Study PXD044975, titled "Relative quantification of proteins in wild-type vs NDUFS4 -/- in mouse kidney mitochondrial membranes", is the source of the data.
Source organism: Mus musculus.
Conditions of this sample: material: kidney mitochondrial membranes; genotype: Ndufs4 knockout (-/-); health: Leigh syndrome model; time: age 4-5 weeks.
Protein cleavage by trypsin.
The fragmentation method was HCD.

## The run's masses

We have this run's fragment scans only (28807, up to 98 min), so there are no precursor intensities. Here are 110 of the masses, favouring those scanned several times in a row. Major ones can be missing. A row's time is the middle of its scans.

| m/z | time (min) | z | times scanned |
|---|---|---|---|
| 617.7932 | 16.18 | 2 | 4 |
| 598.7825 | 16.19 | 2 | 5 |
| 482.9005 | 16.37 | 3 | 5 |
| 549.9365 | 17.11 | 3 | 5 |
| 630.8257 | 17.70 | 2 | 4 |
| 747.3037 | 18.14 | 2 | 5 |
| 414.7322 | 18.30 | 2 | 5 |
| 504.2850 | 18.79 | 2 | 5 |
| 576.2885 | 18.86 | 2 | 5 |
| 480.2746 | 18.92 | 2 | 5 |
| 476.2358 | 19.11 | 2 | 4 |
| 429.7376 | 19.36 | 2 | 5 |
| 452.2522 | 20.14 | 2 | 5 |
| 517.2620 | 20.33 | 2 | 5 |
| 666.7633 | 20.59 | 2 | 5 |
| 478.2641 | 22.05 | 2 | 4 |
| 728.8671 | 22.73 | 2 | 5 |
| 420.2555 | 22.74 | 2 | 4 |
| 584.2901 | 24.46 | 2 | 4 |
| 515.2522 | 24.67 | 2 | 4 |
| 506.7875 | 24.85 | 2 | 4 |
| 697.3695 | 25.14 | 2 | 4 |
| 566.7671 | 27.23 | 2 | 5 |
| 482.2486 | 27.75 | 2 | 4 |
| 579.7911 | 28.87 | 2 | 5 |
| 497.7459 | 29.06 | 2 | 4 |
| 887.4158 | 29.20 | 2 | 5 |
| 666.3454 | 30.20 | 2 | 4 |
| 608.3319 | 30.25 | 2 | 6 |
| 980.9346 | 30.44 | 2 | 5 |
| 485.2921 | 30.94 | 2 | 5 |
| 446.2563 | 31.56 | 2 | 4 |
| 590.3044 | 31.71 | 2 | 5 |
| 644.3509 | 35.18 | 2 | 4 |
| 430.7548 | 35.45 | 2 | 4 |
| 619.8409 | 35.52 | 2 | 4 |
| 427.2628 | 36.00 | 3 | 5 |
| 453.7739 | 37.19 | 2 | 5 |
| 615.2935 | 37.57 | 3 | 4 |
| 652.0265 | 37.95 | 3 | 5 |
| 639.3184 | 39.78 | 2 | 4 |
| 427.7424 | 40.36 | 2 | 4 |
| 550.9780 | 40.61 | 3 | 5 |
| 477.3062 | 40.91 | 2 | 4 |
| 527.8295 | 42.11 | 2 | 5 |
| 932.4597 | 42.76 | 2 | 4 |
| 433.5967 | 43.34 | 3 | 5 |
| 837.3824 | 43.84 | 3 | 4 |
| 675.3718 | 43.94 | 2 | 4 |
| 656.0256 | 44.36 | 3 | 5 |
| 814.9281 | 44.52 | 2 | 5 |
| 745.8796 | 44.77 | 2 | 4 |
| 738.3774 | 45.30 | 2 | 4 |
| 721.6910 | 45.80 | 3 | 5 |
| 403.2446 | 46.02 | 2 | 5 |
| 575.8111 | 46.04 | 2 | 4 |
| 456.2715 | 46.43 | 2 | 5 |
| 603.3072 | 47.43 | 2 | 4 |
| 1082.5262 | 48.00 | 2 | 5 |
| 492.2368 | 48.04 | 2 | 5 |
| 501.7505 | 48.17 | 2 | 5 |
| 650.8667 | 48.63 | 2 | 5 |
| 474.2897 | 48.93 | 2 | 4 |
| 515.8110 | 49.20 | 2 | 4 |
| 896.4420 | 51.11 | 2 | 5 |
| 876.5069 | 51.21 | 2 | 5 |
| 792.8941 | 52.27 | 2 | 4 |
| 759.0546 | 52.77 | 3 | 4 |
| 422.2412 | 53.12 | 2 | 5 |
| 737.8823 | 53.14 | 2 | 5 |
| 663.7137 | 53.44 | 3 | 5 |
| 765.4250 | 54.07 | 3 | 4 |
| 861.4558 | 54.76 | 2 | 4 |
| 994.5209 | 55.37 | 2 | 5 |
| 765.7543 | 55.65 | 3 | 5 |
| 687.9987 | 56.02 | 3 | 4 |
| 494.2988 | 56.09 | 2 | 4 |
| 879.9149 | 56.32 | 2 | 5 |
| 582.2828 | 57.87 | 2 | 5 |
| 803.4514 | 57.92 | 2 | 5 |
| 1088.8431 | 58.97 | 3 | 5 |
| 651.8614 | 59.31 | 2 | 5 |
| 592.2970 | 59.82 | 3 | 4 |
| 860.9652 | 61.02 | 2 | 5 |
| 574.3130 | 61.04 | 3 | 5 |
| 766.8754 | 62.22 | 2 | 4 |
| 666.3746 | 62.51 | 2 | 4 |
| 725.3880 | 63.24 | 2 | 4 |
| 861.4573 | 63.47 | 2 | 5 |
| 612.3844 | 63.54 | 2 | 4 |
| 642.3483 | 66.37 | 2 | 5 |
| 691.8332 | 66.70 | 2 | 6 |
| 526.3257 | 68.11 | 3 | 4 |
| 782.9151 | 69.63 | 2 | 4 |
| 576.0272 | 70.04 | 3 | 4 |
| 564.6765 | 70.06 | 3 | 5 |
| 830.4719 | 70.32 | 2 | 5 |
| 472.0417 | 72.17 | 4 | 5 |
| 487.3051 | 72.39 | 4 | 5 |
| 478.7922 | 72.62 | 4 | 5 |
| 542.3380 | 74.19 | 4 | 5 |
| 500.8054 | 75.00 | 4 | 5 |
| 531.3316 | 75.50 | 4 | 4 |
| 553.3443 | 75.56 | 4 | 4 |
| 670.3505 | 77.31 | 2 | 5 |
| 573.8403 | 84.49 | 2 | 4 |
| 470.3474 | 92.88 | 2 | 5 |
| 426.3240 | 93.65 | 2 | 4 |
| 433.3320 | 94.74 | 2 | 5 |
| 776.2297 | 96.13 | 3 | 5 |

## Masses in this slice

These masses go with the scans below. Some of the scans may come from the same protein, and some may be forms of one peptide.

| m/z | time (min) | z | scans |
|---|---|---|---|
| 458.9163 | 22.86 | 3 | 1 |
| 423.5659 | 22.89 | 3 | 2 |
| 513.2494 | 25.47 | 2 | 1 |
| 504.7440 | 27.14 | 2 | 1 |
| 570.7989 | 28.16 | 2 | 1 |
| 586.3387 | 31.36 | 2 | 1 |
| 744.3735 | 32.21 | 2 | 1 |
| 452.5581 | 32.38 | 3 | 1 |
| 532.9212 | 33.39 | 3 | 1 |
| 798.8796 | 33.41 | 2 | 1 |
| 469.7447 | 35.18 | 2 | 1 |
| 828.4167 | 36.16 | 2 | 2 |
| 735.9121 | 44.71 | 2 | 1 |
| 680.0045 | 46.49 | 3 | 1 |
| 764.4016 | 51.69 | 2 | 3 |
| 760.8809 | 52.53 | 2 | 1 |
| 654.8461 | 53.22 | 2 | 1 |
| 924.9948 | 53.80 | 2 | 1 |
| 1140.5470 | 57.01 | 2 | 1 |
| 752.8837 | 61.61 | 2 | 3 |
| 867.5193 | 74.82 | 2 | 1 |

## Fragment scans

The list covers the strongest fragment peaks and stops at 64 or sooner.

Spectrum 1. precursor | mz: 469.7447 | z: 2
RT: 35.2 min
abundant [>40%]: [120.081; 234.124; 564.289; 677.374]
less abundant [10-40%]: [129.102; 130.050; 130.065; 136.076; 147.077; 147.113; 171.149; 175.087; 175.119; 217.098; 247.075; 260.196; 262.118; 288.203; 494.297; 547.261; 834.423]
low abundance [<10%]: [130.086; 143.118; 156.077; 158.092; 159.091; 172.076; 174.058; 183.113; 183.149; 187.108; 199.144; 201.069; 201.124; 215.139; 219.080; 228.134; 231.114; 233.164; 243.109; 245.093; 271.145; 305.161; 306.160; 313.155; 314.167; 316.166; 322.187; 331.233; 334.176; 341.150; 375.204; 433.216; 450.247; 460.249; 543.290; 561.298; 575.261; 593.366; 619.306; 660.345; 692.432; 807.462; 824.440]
Putative IDs:
- NFINQFR	confident, 99%
Protein: Glutathione hydrolase 1 proenzyme (Ggt1, Q60928)
Interpreted peaks: 175.12 = y1; 322.19 = y2; 450.25 = y3; 564.29 = y4; 677.37 = y5; 824.44 = y6; 262.12 = b2; 375.20 = b3; 158.09 = y1-NH3; 305.16 = y2-NH3; 433.22 = y3-NH3; 547.26 = y4-NH3; 660.35 = y5-NH3; 245.09 = b2-NH3; 234.12 = a2; 228.13 = int(IN); 243.11 = int(NQ); 120.08 = F immonium

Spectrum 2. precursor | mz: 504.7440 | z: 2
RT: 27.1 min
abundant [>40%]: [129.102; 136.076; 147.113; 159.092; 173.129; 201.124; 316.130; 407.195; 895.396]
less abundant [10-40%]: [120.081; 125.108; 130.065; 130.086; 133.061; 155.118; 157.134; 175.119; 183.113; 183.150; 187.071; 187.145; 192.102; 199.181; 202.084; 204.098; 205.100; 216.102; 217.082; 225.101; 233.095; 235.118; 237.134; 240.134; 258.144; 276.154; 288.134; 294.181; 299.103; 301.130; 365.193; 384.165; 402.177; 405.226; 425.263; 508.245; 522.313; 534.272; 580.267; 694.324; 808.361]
Putative IDs:
- LSNWTMEK	confident, 99%
Protein: Apoptosis-inducing factor 1, mitochondrial (Aifm1, Q9Z0X1)
Interpreted peaks: 147.11 = y1; 276.15 = y2; 407.20 = y3; 508.25 = y4; 694.32 = y5; 808.36 = y6; 895.40 = y7; 201.12 = b2; 129.10 = y1-H2O; 130.09 = y1-NH3; 258.14 = y2-H2O; 183.11 = b2-H2O; 173.13 = a2; 384.17 = int(NWT-H2O); 402.18 = int(NWT); 159.09 = W immonium

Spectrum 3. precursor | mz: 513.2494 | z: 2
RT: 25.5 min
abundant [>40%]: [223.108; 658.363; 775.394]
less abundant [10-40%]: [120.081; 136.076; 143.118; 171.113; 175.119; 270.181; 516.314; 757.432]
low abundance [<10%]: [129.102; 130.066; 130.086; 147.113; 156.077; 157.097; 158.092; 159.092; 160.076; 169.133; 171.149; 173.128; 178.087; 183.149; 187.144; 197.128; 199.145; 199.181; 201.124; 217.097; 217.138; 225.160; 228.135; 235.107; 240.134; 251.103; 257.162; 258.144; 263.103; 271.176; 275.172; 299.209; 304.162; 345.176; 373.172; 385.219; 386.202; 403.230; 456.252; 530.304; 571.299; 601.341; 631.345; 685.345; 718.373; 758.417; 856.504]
Putative IDs:
- SYGSDLVER	confident, 99%
Protein: Long-chain-fatty-acid--CoA ligase 1 (Acsl1, P41216)
Interpreted peaks: 175.12 = y1; 304.16 = y2; 403.23 = y3; 516.31 = y4; 631.35 = y5; 718.37 = y6; 775.39 = y7; 251.10 = b2; 158.09 = y1-NH3; 385.22 = y3-H2O; 386.20 = y3-NH3; 223.11 = a2; 373.17 = int(GSDL); 136.08 = Y immonium

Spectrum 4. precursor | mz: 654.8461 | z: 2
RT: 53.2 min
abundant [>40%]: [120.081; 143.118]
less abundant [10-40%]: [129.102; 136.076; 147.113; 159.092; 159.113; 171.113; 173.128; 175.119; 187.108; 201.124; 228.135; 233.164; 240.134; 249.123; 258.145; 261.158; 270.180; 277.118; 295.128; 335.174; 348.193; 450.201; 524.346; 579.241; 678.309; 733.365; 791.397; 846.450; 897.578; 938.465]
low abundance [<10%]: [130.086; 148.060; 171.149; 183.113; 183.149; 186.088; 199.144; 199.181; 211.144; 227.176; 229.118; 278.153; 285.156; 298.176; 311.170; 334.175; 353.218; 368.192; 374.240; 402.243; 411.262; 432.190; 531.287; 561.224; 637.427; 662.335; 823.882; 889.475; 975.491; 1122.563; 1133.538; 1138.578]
Putative IDs:
- IGSFIYPAPESK	tentative, 60%
- IGSIFYPAPESK	doubtful, 10%
Protein: Sodium-coupled monocarboxylate transporter 2 (Slc5a12, Q49B93), if the peptide is right
Interpreted peaks for the first candidate: 147.11 = y1; 791.40 = y7; 1138.58 = y10; 171.11 = b2; 258.15 = b3; 129.10 = y1-H2O; 130.09 = y1-NH3; 240.13 = b3-H2O; 143.12 = a2; 348.19 = int(SFI); 120.08 = F immonium; 136.08 = Y immonium

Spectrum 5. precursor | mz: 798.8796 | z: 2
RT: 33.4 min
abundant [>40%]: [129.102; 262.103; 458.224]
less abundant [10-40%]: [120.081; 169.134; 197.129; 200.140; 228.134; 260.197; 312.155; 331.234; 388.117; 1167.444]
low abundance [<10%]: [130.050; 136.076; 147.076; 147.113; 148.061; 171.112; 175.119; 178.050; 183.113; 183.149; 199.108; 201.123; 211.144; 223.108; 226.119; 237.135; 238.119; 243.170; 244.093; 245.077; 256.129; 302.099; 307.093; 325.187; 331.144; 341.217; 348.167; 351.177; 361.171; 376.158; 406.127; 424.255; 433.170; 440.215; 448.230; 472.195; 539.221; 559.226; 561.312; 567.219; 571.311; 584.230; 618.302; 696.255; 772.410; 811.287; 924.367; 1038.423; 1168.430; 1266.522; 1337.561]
Putative IDs:
- DGEQHEDLNEVAKL	confident, 99%
Protein: Apoptosis-inducing factor 1, mitochondrial (Aifm1, Q9Z0X1)
Interpreted peaks: 260.20 = y2; 331.23 = y3; 302.10 = b3; 567.22 = b5; 696.26 = b6; 811.29 = b7; 924.37 = b8; 1038.42 = b9; 1167.44 = b10; 584.23 = b10++; 1266.52 = b11; 1337.56 = b12; 243.17 = y2-NH3; 539.22 = a5

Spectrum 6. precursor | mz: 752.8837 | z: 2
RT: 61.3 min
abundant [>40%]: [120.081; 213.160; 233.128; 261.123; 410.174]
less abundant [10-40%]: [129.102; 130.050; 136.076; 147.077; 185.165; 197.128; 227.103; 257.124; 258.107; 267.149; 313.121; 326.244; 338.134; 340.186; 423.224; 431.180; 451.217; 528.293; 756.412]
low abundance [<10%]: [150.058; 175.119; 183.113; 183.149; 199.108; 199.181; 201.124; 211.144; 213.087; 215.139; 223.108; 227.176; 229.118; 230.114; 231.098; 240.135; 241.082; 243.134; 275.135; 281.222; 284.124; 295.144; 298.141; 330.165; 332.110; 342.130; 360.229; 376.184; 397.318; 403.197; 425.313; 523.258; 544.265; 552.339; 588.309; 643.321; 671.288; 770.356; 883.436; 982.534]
Putative IDs:
- VLIVSEDPELPYM	confident, 99%
Protein: Apoptosis-inducing factor 1, mitochondrial (Aifm1, Q9Z0X1)
Interpreted peaks: 150.06 = y1; 313.12 = y2; 410.17 = y3; 523.26 = y4; 213.16 = b2; 326.24 = b3; 425.31 = b4; 756.41 = b7; 185.17 = a2; 397.32 = a4; 332.11 = int(SED); 340.19 = int(PEL); 342.13 = int(EDP); 431.18 = int(VSED); 136.08 = Y immonium

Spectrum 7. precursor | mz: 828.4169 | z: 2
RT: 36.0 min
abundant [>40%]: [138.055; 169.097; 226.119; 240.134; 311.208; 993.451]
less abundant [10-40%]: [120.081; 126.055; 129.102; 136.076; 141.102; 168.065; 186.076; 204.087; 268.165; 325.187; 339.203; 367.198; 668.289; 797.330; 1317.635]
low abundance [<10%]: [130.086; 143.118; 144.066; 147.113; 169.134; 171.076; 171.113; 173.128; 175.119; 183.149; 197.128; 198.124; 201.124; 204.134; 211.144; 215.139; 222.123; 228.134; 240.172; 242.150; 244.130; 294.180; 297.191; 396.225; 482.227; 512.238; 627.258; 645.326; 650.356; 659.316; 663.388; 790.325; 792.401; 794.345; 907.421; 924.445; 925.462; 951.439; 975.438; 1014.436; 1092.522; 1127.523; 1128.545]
Putative IDs:
- APAVPQVPVEGEDYGK	confident, 99%
Protein: Apoptosis-inducing factor 1, mitochondrial (Aifm1, Q9Z0X1)
Interpreted peaks: 147.11 = y1; 204.13 = y2; 367.20 = y3; 482.23 = y4; 668.29 = y6; 797.33 = y7; 993.45 = y9; 1092.52 = y10; 1317.64 = y12; 659.32 = y12++; 169.10 = b2; 240.13 = b3; 339.20 = b4; 663.39 = b7; 129.10 = y1-H2O; 130.09 = y1-NH3; 975.44 = y9-H2O; 222.12 = b3-H2O; 141.10 = a2; 311.21 = a4; 143.12 = int(AV-CO); 169.13 = int(VP-CO); 171.11 = int(AV); 197.13 = int(VP); 198.12 = int(PQ-CO); 226.12 = int(PQ); 228.13 = int(QV); 268.17 = int(PAV); 325.19 = int(VPQ); 396.23 = int(AVPQ); 512.24 = int(PVEGE); 627.26 = int(PVEGED); 136.08 = Y immonium

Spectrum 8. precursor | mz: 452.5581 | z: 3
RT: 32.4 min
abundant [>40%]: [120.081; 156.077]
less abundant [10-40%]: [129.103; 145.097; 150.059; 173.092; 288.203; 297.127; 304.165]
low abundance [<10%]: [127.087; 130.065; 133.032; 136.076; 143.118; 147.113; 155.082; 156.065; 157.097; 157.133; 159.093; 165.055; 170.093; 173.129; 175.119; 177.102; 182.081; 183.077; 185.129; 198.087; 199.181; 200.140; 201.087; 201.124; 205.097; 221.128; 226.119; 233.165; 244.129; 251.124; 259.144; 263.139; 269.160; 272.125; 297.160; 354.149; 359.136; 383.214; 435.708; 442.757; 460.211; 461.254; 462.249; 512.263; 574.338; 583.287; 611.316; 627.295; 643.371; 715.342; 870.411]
Putative IDs:
- TAEALDKDGWLH	confident, 98%
Protein: Long-chain-fatty-acid--CoA ligase 1 (Acsl1, P41216)
Interpreted peaks: 156.08 = y1; 269.16 = y2; 512.26 = y4; 627.30 = y5; 870.41 = y7; 435.71 = y7++; 173.09 = b2; 583.29 = y10-H2O++; 155.08 = b2-H2O; 145.10 = a2; 272.13 = int(AEA); 359.14 = int(DGW); 159.09 = W immonium

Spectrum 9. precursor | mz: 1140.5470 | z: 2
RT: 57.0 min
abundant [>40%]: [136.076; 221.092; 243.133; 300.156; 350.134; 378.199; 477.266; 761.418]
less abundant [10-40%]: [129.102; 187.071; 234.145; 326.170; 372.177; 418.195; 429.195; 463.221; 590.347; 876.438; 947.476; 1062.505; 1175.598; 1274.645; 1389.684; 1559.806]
Putative IDs:
- YGELEEGIDVLDADGNLVGSSK	confident, 99%
Protein: Sideroflexin-5 (Sfxn5, Q925N0)
Interpreted peaks: 234.15 = y2; 378.20 = y4; 477.27 = y5; 590.35 = y6; 761.42 = y8; 876.44 = y9; 947.48 = y10; 1062.51 = y11; 1175.60 = y12; 1274.65 = y13; 1389.68 = y14; 1559.81 = y16; 221.09 = b2; 350.13 = b3; 463.22 = b4; 129.10 = y1-H2O; 187.07 = int(GE); 243.13 = int(EL); 300.16 = int(GEL); 372.18 = int(ELE); 429.20 = int(GELE); 136.08 = Y immonium

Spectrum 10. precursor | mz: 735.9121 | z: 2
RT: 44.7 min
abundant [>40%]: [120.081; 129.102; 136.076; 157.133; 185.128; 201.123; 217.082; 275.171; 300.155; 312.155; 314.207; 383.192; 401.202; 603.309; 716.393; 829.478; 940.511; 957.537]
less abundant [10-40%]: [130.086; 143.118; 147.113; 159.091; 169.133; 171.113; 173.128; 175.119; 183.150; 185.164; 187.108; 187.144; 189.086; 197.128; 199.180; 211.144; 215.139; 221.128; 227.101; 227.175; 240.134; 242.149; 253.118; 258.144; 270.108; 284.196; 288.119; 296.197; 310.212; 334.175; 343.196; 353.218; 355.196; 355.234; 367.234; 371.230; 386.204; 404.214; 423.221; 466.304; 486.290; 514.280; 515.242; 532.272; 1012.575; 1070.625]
Putative IDs:
- LADTLQILAQEGAK	confident, 99%
Protein: Glutathione hydrolase 1 proenzyme (Ggt1, Q60928)
Interpreted peaks: 147.11 = y1; 275.17 = y3; 404.21 = y4; 532.27 = y5; 603.31 = y6; 716.39 = y7; 829.48 = y8; 957.54 = y9; 1070.63 = y10; 185.13 = b2; 300.16 = b3; 401.20 = b4; 129.10 = y1-H2O; 130.09 = y1-NH3; 201.12 = y2-NH3; 258.14 = y3-NH3; 386.20 = y4-H2O; 515.24 = y5-NH3; 940.51 = y9-NH3; 383.19 = b4-H2O; 157.13 = a2; 187.14 = int(TL-CO); 189.09 = int(DT-CO); 197.13 = int(TL-H2O); 199.18 = int(IL-CO); 215.14 = int(TL); 217.08 = int(DT); 227.18 = int(IL); 242.15 = int(LQ); 270.11 = int(ADT-H2O); 288.12 = int(ADT); 343.20 = int(TLQ); 355.23 = int(LQI)

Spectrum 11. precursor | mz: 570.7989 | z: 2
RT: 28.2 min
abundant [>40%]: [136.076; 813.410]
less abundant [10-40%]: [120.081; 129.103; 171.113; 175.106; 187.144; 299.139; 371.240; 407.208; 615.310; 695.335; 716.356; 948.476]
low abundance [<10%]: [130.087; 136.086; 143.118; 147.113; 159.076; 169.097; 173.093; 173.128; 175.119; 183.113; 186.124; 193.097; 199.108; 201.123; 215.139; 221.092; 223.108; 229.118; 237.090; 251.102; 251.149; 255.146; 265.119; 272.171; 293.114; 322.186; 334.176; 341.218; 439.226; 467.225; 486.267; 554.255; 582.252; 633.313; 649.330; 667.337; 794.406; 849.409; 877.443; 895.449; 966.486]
Putative IDs:
- VETDHIVTAVG	confident, 99%
Protein: Apoptosis-inducing factor 1, mitochondrial (Aifm1, Q9Z0X1)
Interpreted peaks: 175.11 = y2; 229.12 = b2; 582.25 = b5; 695.34 = b6; 794.41 = b7; 895.45 = b8; 966.49 = b9; 877.44 = b8-H2O; 439.23 = b8-H2O++; 948.48 = b9-H2O; 201.12 = a2; 554.26 = a5; 667.34 = a6

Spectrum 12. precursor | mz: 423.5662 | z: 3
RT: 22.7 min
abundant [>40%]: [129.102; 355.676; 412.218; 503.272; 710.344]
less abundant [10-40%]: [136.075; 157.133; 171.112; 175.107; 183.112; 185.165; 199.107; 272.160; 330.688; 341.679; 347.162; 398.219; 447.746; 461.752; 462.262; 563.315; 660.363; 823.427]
Against scan 11, the neutral mass is about 128.09 Da heavier. The peaks in common include that scan's y2. Shifted by that mass: scan 11's b5 to 710.34 (b6 here), b6 to 823.43 (b7 here).
Putative IDs:
- KVETDHIVTAVG	leaning, 80%
Protein: Apoptosis-inducing factor 1, mitochondrial (Aifm1, Q9Z0X1), if the peptide is right
Interpreted peaks: 175.11 = y2; 710.34 = b6; 355.68 = b6++; 823.43 = b7; 412.22 = b7++; 461.75 = b8++; 347.16 = b6-NH3++; 503.27 = b9-H2O++; 171.11 = int(AV); 272.16 = int(VTA)

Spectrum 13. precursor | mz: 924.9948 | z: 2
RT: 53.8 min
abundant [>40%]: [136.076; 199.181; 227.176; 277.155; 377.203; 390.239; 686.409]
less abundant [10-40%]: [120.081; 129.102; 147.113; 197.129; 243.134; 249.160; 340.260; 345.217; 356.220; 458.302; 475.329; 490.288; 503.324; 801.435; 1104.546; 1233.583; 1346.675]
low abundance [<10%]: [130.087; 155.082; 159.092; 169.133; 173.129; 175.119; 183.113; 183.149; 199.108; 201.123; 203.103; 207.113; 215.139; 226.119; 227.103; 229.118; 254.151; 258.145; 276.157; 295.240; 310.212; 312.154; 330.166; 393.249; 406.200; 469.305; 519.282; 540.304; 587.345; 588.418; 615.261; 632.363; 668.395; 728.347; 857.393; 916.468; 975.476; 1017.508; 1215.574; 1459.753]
Putative IDs:
- LLYLLESTDDPVITEK	confident, 99%
Protein: Armadillo repeat-containing protein 10 (Armc10, Q9D0L7)
Interpreted peaks: 147.11 = y1; 276.16 = y2; 377.20 = y3; 490.29 = y4; 686.41 = y6; 801.44 = y7; 916.47 = y8; 1017.51 = y9; 1104.55 = y10; 1233.58 = y11; 1346.68 = y12; 1459.75 = y13; 227.18 = b2; 390.24 = b3; 503.32 = b4; 129.10 = y1-H2O; 130.09 = y1-NH3; 258.15 = y2-H2O; 668.40 = y6-H2O; 1215.57 = y11-H2O; 199.18 = a2; 475.33 = a4; 169.13 = int(PV-CO); 197.13 = int(PV); 215.14 = int(IT); 243.13 = int(LE); 249.16 = int(LY-CO); 277.16 = int(LY); 310.21 = int(PVI); 312.15 = int(DPV); 330.17 = int(LES); 356.22 = int(LLE); 519.28 = int(YLLE); 540.30 = int(PVITE); 136.08 = Y immonium

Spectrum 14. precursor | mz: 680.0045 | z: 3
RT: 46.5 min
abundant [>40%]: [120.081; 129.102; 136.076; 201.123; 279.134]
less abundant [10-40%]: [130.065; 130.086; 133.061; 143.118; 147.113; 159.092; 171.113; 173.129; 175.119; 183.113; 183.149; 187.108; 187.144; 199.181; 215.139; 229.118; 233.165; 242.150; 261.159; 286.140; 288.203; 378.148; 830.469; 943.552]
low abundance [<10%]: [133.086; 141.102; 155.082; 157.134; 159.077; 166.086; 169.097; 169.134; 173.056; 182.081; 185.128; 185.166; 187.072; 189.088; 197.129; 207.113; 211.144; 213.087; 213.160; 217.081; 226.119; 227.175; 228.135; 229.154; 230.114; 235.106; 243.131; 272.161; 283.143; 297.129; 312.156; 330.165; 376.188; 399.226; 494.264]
Putative IDs:
- DLTDGSYDDILNAEQLKK	fairly confident, 85%
Protein: Armadillo repeat-containing protein 10 (Armc10, Q9D0L7)
Interpreted peaks: 147.11 = y1; 830.47 = y7; 943.55 = y8; 229.12 = b2; 330.17 = b3; 129.10 = y1-H2O; 130.09 = y1-NH3; 312.16 = b3-H2O; 201.12 = a2; 136.08 = Y immonium

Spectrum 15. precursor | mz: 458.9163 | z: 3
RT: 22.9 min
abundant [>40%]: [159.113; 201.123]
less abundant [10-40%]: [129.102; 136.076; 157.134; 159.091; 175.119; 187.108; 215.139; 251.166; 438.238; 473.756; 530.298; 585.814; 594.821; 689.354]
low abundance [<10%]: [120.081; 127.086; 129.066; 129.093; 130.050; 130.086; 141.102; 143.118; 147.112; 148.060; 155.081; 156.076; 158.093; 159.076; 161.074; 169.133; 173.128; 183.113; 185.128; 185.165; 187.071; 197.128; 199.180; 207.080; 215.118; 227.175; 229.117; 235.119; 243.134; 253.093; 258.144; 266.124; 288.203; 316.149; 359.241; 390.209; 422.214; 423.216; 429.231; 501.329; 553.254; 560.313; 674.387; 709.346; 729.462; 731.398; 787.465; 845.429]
Putative IDs:
- SVEIAGTTDGIRR	confident, 99%
Protein: Long-chain-fatty-acid--CoA ligase 1 (Acsl1, P41216)
Interpreted peaks: 175.12 = y1; 501.33 = y4; 251.17 = y4++; 438.24 = y8++; 473.76 = y9++; 530.30 = y10++; 594.82 = y11++; 187.11 = b2; 316.15 = b3; 429.23 = b4; 158.09 = y1-NH3; 585.81 = y11-H2O++; 159.11 = a2; 129.07 = int(AG); 157.13 = int(IA-CO); 159.08 = int(GT); 185.13 = int(IA); 201.12 = int(VE-CO); 215.14 = int(EI-CO); 229.12 = int(VE); 243.13 = int(EI)

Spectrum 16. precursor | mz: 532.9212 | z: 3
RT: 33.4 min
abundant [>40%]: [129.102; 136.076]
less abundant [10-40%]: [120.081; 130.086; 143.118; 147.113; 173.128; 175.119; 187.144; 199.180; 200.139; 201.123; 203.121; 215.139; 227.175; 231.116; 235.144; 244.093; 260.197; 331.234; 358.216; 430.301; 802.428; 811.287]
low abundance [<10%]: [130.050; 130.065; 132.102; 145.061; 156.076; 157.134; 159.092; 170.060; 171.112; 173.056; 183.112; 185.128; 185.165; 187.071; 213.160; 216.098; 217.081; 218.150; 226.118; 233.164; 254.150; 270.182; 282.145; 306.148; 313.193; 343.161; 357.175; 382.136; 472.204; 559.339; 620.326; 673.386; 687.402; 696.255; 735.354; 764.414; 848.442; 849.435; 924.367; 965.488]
The same neutral mass as scan 5, at another charge and at about the same time. Shared peaks include that scan's b6, b7, b8, y2 and y3.
Putative IDs:
- DGEQHEDLNEVAKL	fairly confident, 90%
Protein: Apoptosis-inducing factor 1, mitochondrial (Aifm1, Q9Z0X1)
Interpreted peaks: 132.10 = y1; 260.20 = y2; 331.23 = y3; 430.30 = y4; 559.34 = y5; 673.39 = y6; 173.06 = b2; 696.26 = b6; 811.29 = b7; 924.37 = b8; 145.06 = a2

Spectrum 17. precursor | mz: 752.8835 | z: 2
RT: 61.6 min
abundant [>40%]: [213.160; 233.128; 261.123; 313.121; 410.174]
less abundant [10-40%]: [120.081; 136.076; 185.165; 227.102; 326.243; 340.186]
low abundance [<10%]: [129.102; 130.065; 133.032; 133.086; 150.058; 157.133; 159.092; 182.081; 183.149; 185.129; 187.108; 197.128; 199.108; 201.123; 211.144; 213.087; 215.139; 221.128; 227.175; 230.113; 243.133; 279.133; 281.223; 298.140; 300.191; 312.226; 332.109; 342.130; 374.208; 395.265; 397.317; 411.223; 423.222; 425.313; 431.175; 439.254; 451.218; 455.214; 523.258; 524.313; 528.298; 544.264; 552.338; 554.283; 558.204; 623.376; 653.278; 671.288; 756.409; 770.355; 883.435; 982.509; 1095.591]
Same precursor as scan 6 and at about the same time. Shared peaks include scan 6's b2, b3, b4, b7, y1, y2, y3 and y4.
Putative IDs:
- VLIVSEDPELPYM	confident, 99%
Protein: Apoptosis-inducing factor 1, mitochondrial (Aifm1, Q9Z0X1)
Interpreted peaks: 150.06 = y1; 313.12 = y2; 410.17 = y3; 523.26 = y4; 213.16 = b2; 326.24 = b3; 425.31 = b4; 756.41 = b7; 982.51 = b9; 1095.59 = b10; 623.38 = b6-H2O; 185.17 = a2; 397.32 = a4; 183.15 = int(LP-CO); 187.11 = int(VS); 199.11 = int(PE-CO); 211.14 = int(LP); 213.09 = int(DP); 215.14 = int(EL-CO); 227.10 = int(PE); 227.18 = int(LI); 233.13 = int(PY-CO); 243.13 = int(EL); 261.12 = int(PY); 300.19 = int(IVS); 332.11 = int(SED); 340.19 = int(PEL); 342.13 = int(EDP); 374.21 = int(LPY); 431.18 = int(VSED); 455.21 = int(DPEL); 136.08 = Y immonium

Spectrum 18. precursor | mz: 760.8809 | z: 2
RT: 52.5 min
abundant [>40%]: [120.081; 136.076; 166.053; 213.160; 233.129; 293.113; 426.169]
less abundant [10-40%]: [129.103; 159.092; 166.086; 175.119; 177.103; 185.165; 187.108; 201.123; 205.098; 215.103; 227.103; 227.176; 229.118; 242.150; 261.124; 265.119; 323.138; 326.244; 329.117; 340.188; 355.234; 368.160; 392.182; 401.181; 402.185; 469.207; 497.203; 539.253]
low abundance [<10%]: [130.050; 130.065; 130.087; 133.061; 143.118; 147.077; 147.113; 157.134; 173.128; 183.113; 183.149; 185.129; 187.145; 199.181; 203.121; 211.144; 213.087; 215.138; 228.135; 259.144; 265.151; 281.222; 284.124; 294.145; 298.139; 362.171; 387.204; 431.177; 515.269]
Against scan 6, this peptide measures about 15.99 Da heavier. The peaks in common include scan 6's b2 and b3. Shifted by that mass: that scan's y1 to 166.05, y2 to 329.12, y3 to 426.17, y4 to 539.25.
Putative IDs:
- VLIVSEDPELPYM(ox)	confident, 99%
Protein: Apoptosis-inducing factor 1, mitochondrial (Aifm1, Q9Z0X1)
Interpreted peaks: 166.05 = y1; 329.12 = y2; 426.17 = y3; 539.25 = y4; 213.16 = b2; 326.24 = b3; 265.12 = y2-CH4SO; 362.17 = y3-CH4SO; 185.17 = a2; 340.19 = int(PEL); 431.18 = int(VSED); 136.08 = Y immonium

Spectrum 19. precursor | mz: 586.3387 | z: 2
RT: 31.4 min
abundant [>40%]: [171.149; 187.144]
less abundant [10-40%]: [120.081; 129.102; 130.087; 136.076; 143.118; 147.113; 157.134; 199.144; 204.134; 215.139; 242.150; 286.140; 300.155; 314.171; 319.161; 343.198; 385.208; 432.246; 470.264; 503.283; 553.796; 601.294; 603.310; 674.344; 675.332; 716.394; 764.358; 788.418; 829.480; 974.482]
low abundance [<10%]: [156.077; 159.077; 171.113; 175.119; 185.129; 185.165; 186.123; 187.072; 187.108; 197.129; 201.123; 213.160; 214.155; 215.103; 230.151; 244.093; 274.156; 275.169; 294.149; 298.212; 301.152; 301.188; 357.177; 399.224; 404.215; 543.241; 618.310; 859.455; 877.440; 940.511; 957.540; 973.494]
Against scan 10, the neutral mass is about 299.15 Da lighter. Recurring here: scan 10's y1, y3, y4, y6, y7, y8 and y9.
Putative IDs:
- TLQILAQEGAK	confident, 98%
Protein: Glutathione hydrolase 1 proenzyme (Ggt1, Q60928)
Interpreted peaks: 147.11 = y1; 275.17 = y3; 404.22 = y4; 603.31 = y6; 716.39 = y7; 829.48 = y8; 957.54 = y9; 215.14 = b2; 343.20 = b3; 129.10 = y1-H2O; 130.09 = y1-NH3; 201.12 = y2-NH3; 940.51 = y9-NH3; 470.26 = y9-H2O++; 197.13 = b2-H2O; 187.14 = a2; 298.21 = int(ILA)

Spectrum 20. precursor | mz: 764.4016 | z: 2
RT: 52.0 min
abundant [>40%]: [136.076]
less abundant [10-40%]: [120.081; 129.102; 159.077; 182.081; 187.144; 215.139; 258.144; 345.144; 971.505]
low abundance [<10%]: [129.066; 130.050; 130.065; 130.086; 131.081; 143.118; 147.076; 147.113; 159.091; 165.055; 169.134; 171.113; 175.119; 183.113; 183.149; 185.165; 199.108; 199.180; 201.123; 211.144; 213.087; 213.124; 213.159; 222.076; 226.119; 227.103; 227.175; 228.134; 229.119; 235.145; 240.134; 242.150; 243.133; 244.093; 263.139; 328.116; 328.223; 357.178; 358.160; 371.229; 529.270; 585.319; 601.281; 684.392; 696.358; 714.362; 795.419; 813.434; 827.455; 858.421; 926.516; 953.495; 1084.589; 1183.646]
Putative IDs:
- SAVLEDDKLLVYY	confident, 99%
Protein: Long-chain-fatty-acid--CoA ligase 1 (Acsl1, P41216)
Interpreted peaks: 182.08 = y1; 345.14 = y2; 159.08 = b2; 258.14 = b3; 371.23 = b4; 858.42 = b8; 971.51 = b9; 1084.59 = b10; 240.13 = b3-H2O; 953.50 = b9-H2O; 131.08 = a2; 143.12 = int(AV-CO); 171.11 = int(AV); 185.17 = int(VL-CO); 199.18 = int(LL-CO); 213.16 = int(VL); 215.14 = int(LE-CO); 227.18 = int(LL); 235.15 = int(VY-CO); 243.13 = int(LE); 263.14 = int(VY); 358.16 = int(LED); 136.08 = Y immonium

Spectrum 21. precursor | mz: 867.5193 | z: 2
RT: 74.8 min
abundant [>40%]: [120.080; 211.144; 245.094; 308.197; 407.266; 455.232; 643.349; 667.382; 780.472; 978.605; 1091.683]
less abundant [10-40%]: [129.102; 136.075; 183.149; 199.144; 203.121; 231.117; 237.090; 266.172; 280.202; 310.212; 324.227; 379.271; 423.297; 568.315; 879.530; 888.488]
Putative IDs:
- VVLPM(ox)PILVLPPIVMS	fairly confident, 90%
Protein: Sideroflexin-5 (Sfxn5, Q925N0)
Interpreted peaks: 237.09 = y2; 643.35 = y6; 199.14 = b2; 879.53 = b8; 978.61 = b9; 1091.68 = b10; 308.20 = int(LPP); 310.21 = int(VLP); 324.23 = int(PIL); 407.27 = int(VLPP); 423.30 = int(PILV); 455.23 = int(LPM(ox)P); 568.32 = int(PM(ox)PIL); 667.38 = int(PM(ox)PILV)

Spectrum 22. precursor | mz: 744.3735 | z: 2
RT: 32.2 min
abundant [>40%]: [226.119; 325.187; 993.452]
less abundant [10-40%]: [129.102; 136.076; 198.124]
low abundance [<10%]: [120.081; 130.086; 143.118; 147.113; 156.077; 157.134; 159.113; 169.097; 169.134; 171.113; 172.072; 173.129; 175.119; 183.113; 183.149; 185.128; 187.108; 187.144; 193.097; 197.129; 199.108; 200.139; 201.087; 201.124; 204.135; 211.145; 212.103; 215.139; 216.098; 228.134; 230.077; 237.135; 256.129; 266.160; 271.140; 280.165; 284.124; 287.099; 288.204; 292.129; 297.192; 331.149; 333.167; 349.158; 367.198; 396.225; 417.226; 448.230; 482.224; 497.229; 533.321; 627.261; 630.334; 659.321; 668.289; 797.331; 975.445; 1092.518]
Compared with scan 7, the neutral mass is about 168.09 Da lighter. The peaks in common include that scan's y2, y3, y4, y6, y7, y9, y10 and y12++. Moved by the same mass: scan 7's b4 to 171.11 (b2 here).
Putative IDs:
- AVPQVPVEGEDYGK	confident, 99%
Protein: Apoptosis-inducing factor 1, mitochondrial (Aifm1, Q9Z0X1)
Interpreted peaks: 147.11 = y1; 204.14 = y2; 367.20 = y3; 482.22 = y4; 668.29 = y6; 797.33 = y7; 993.45 = y9; 497.23 = y9++; 1092.52 = y10; 659.32 = y12++; 171.11 = b2; 396.23 = b4; 129.10 = y1-H2O; 130.09 = y1-NH3; 187.11 = y2-NH3; 975.45 = y9-H2O; 143.12 = a2; 325.19 = int(VPQ); 627.26 = int(PVEGED); 136.08 = Y immonium

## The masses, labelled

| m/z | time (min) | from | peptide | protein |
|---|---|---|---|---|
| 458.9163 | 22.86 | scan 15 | SVEIAGTTDGIRR | Acsl1 |
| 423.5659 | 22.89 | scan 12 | KVETDHIVTAVG (uncertain) | Aifm1, if the peptide is right |
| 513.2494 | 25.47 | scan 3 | SYGSDLVER | Acsl1 |
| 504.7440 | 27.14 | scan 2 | LSNWTMEK | Aifm1 |
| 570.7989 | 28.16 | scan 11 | VETDHIVTAVG | Aifm1 |
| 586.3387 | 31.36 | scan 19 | TLQILAQEGAK | Ggt1 |
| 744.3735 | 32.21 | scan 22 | AVPQVPVEGEDYGK | Aifm1 |
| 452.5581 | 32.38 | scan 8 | TAEALDKDGWLH | Acsl1 |
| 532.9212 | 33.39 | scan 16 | DGEQHEDLNEVAKL | Aifm1 |
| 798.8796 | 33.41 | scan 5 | DGEQHEDLNEVAKL | Aifm1 |
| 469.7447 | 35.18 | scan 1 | NFINQFR | Ggt1 |
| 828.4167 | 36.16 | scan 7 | APAVPQVPVEGEDYGK | Aifm1 |
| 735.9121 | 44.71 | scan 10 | LADTLQILAQEGAK | Ggt1 |
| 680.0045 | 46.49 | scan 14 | DLTDGSYDDILNAEQLKK | Armc10 |
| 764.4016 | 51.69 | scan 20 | SAVLEDDKLLVYY | Acsl1 |
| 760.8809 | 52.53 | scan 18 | VLIVSEDPELPYM(ox) | Aifm1 |
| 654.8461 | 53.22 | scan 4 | IGSFIYPAPESK (uncertain) | Slc5a12, if the peptide is right |
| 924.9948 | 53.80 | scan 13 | LLYLLESTDDPVITEK | Armc10 |
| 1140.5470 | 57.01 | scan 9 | YGELEEGIDVLDADGNLVGSSK | Sfxn5 |
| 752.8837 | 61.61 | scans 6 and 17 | VLIVSEDPELPYM | Aifm1 |
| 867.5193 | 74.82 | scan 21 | VVLPM(ox)PILVLPPIVMS | Sfxn5 |

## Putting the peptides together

- Scans 1, 10 and 19: 3 peptides of Glutathione hydrolase 1 proenzyme (Ggt1, Q60928). These scans cover residues 212-225 and 427-433 of its 568 residues.
- Scans 2, 5, 6, 7, 11, 16, 17, 18 and 22: 6 peptides of Apoptosis-inducing factor 1, mitochondrial (Aifm1, Q9Z0X1). These scans cover residues 158-170, 347-354, 388-398, 546-561 and 593-606 of its 612 residues. Scan 12 may belong here too.
- Scans 3, 8, 15 and 20: 4 peptides of Long-chain-fatty-acid--CoA ligase 1 (Acsl1, P41216). These scans cover residues 61-86, 230-238 and 527-538 of its 699 residues.
- Scans 9 and 21: 2 peptides of Sideroflexin-5 (Sfxn5, Q925N0). These scans cover residues 223-244 and 259-274 of its 342 residues.
- Scans 13 and 14: 2 peptides of Armadillo repeat-containing protein 10 (Armc10, Q9D0L7). These scans cover residues 46-79 of its 306 residues.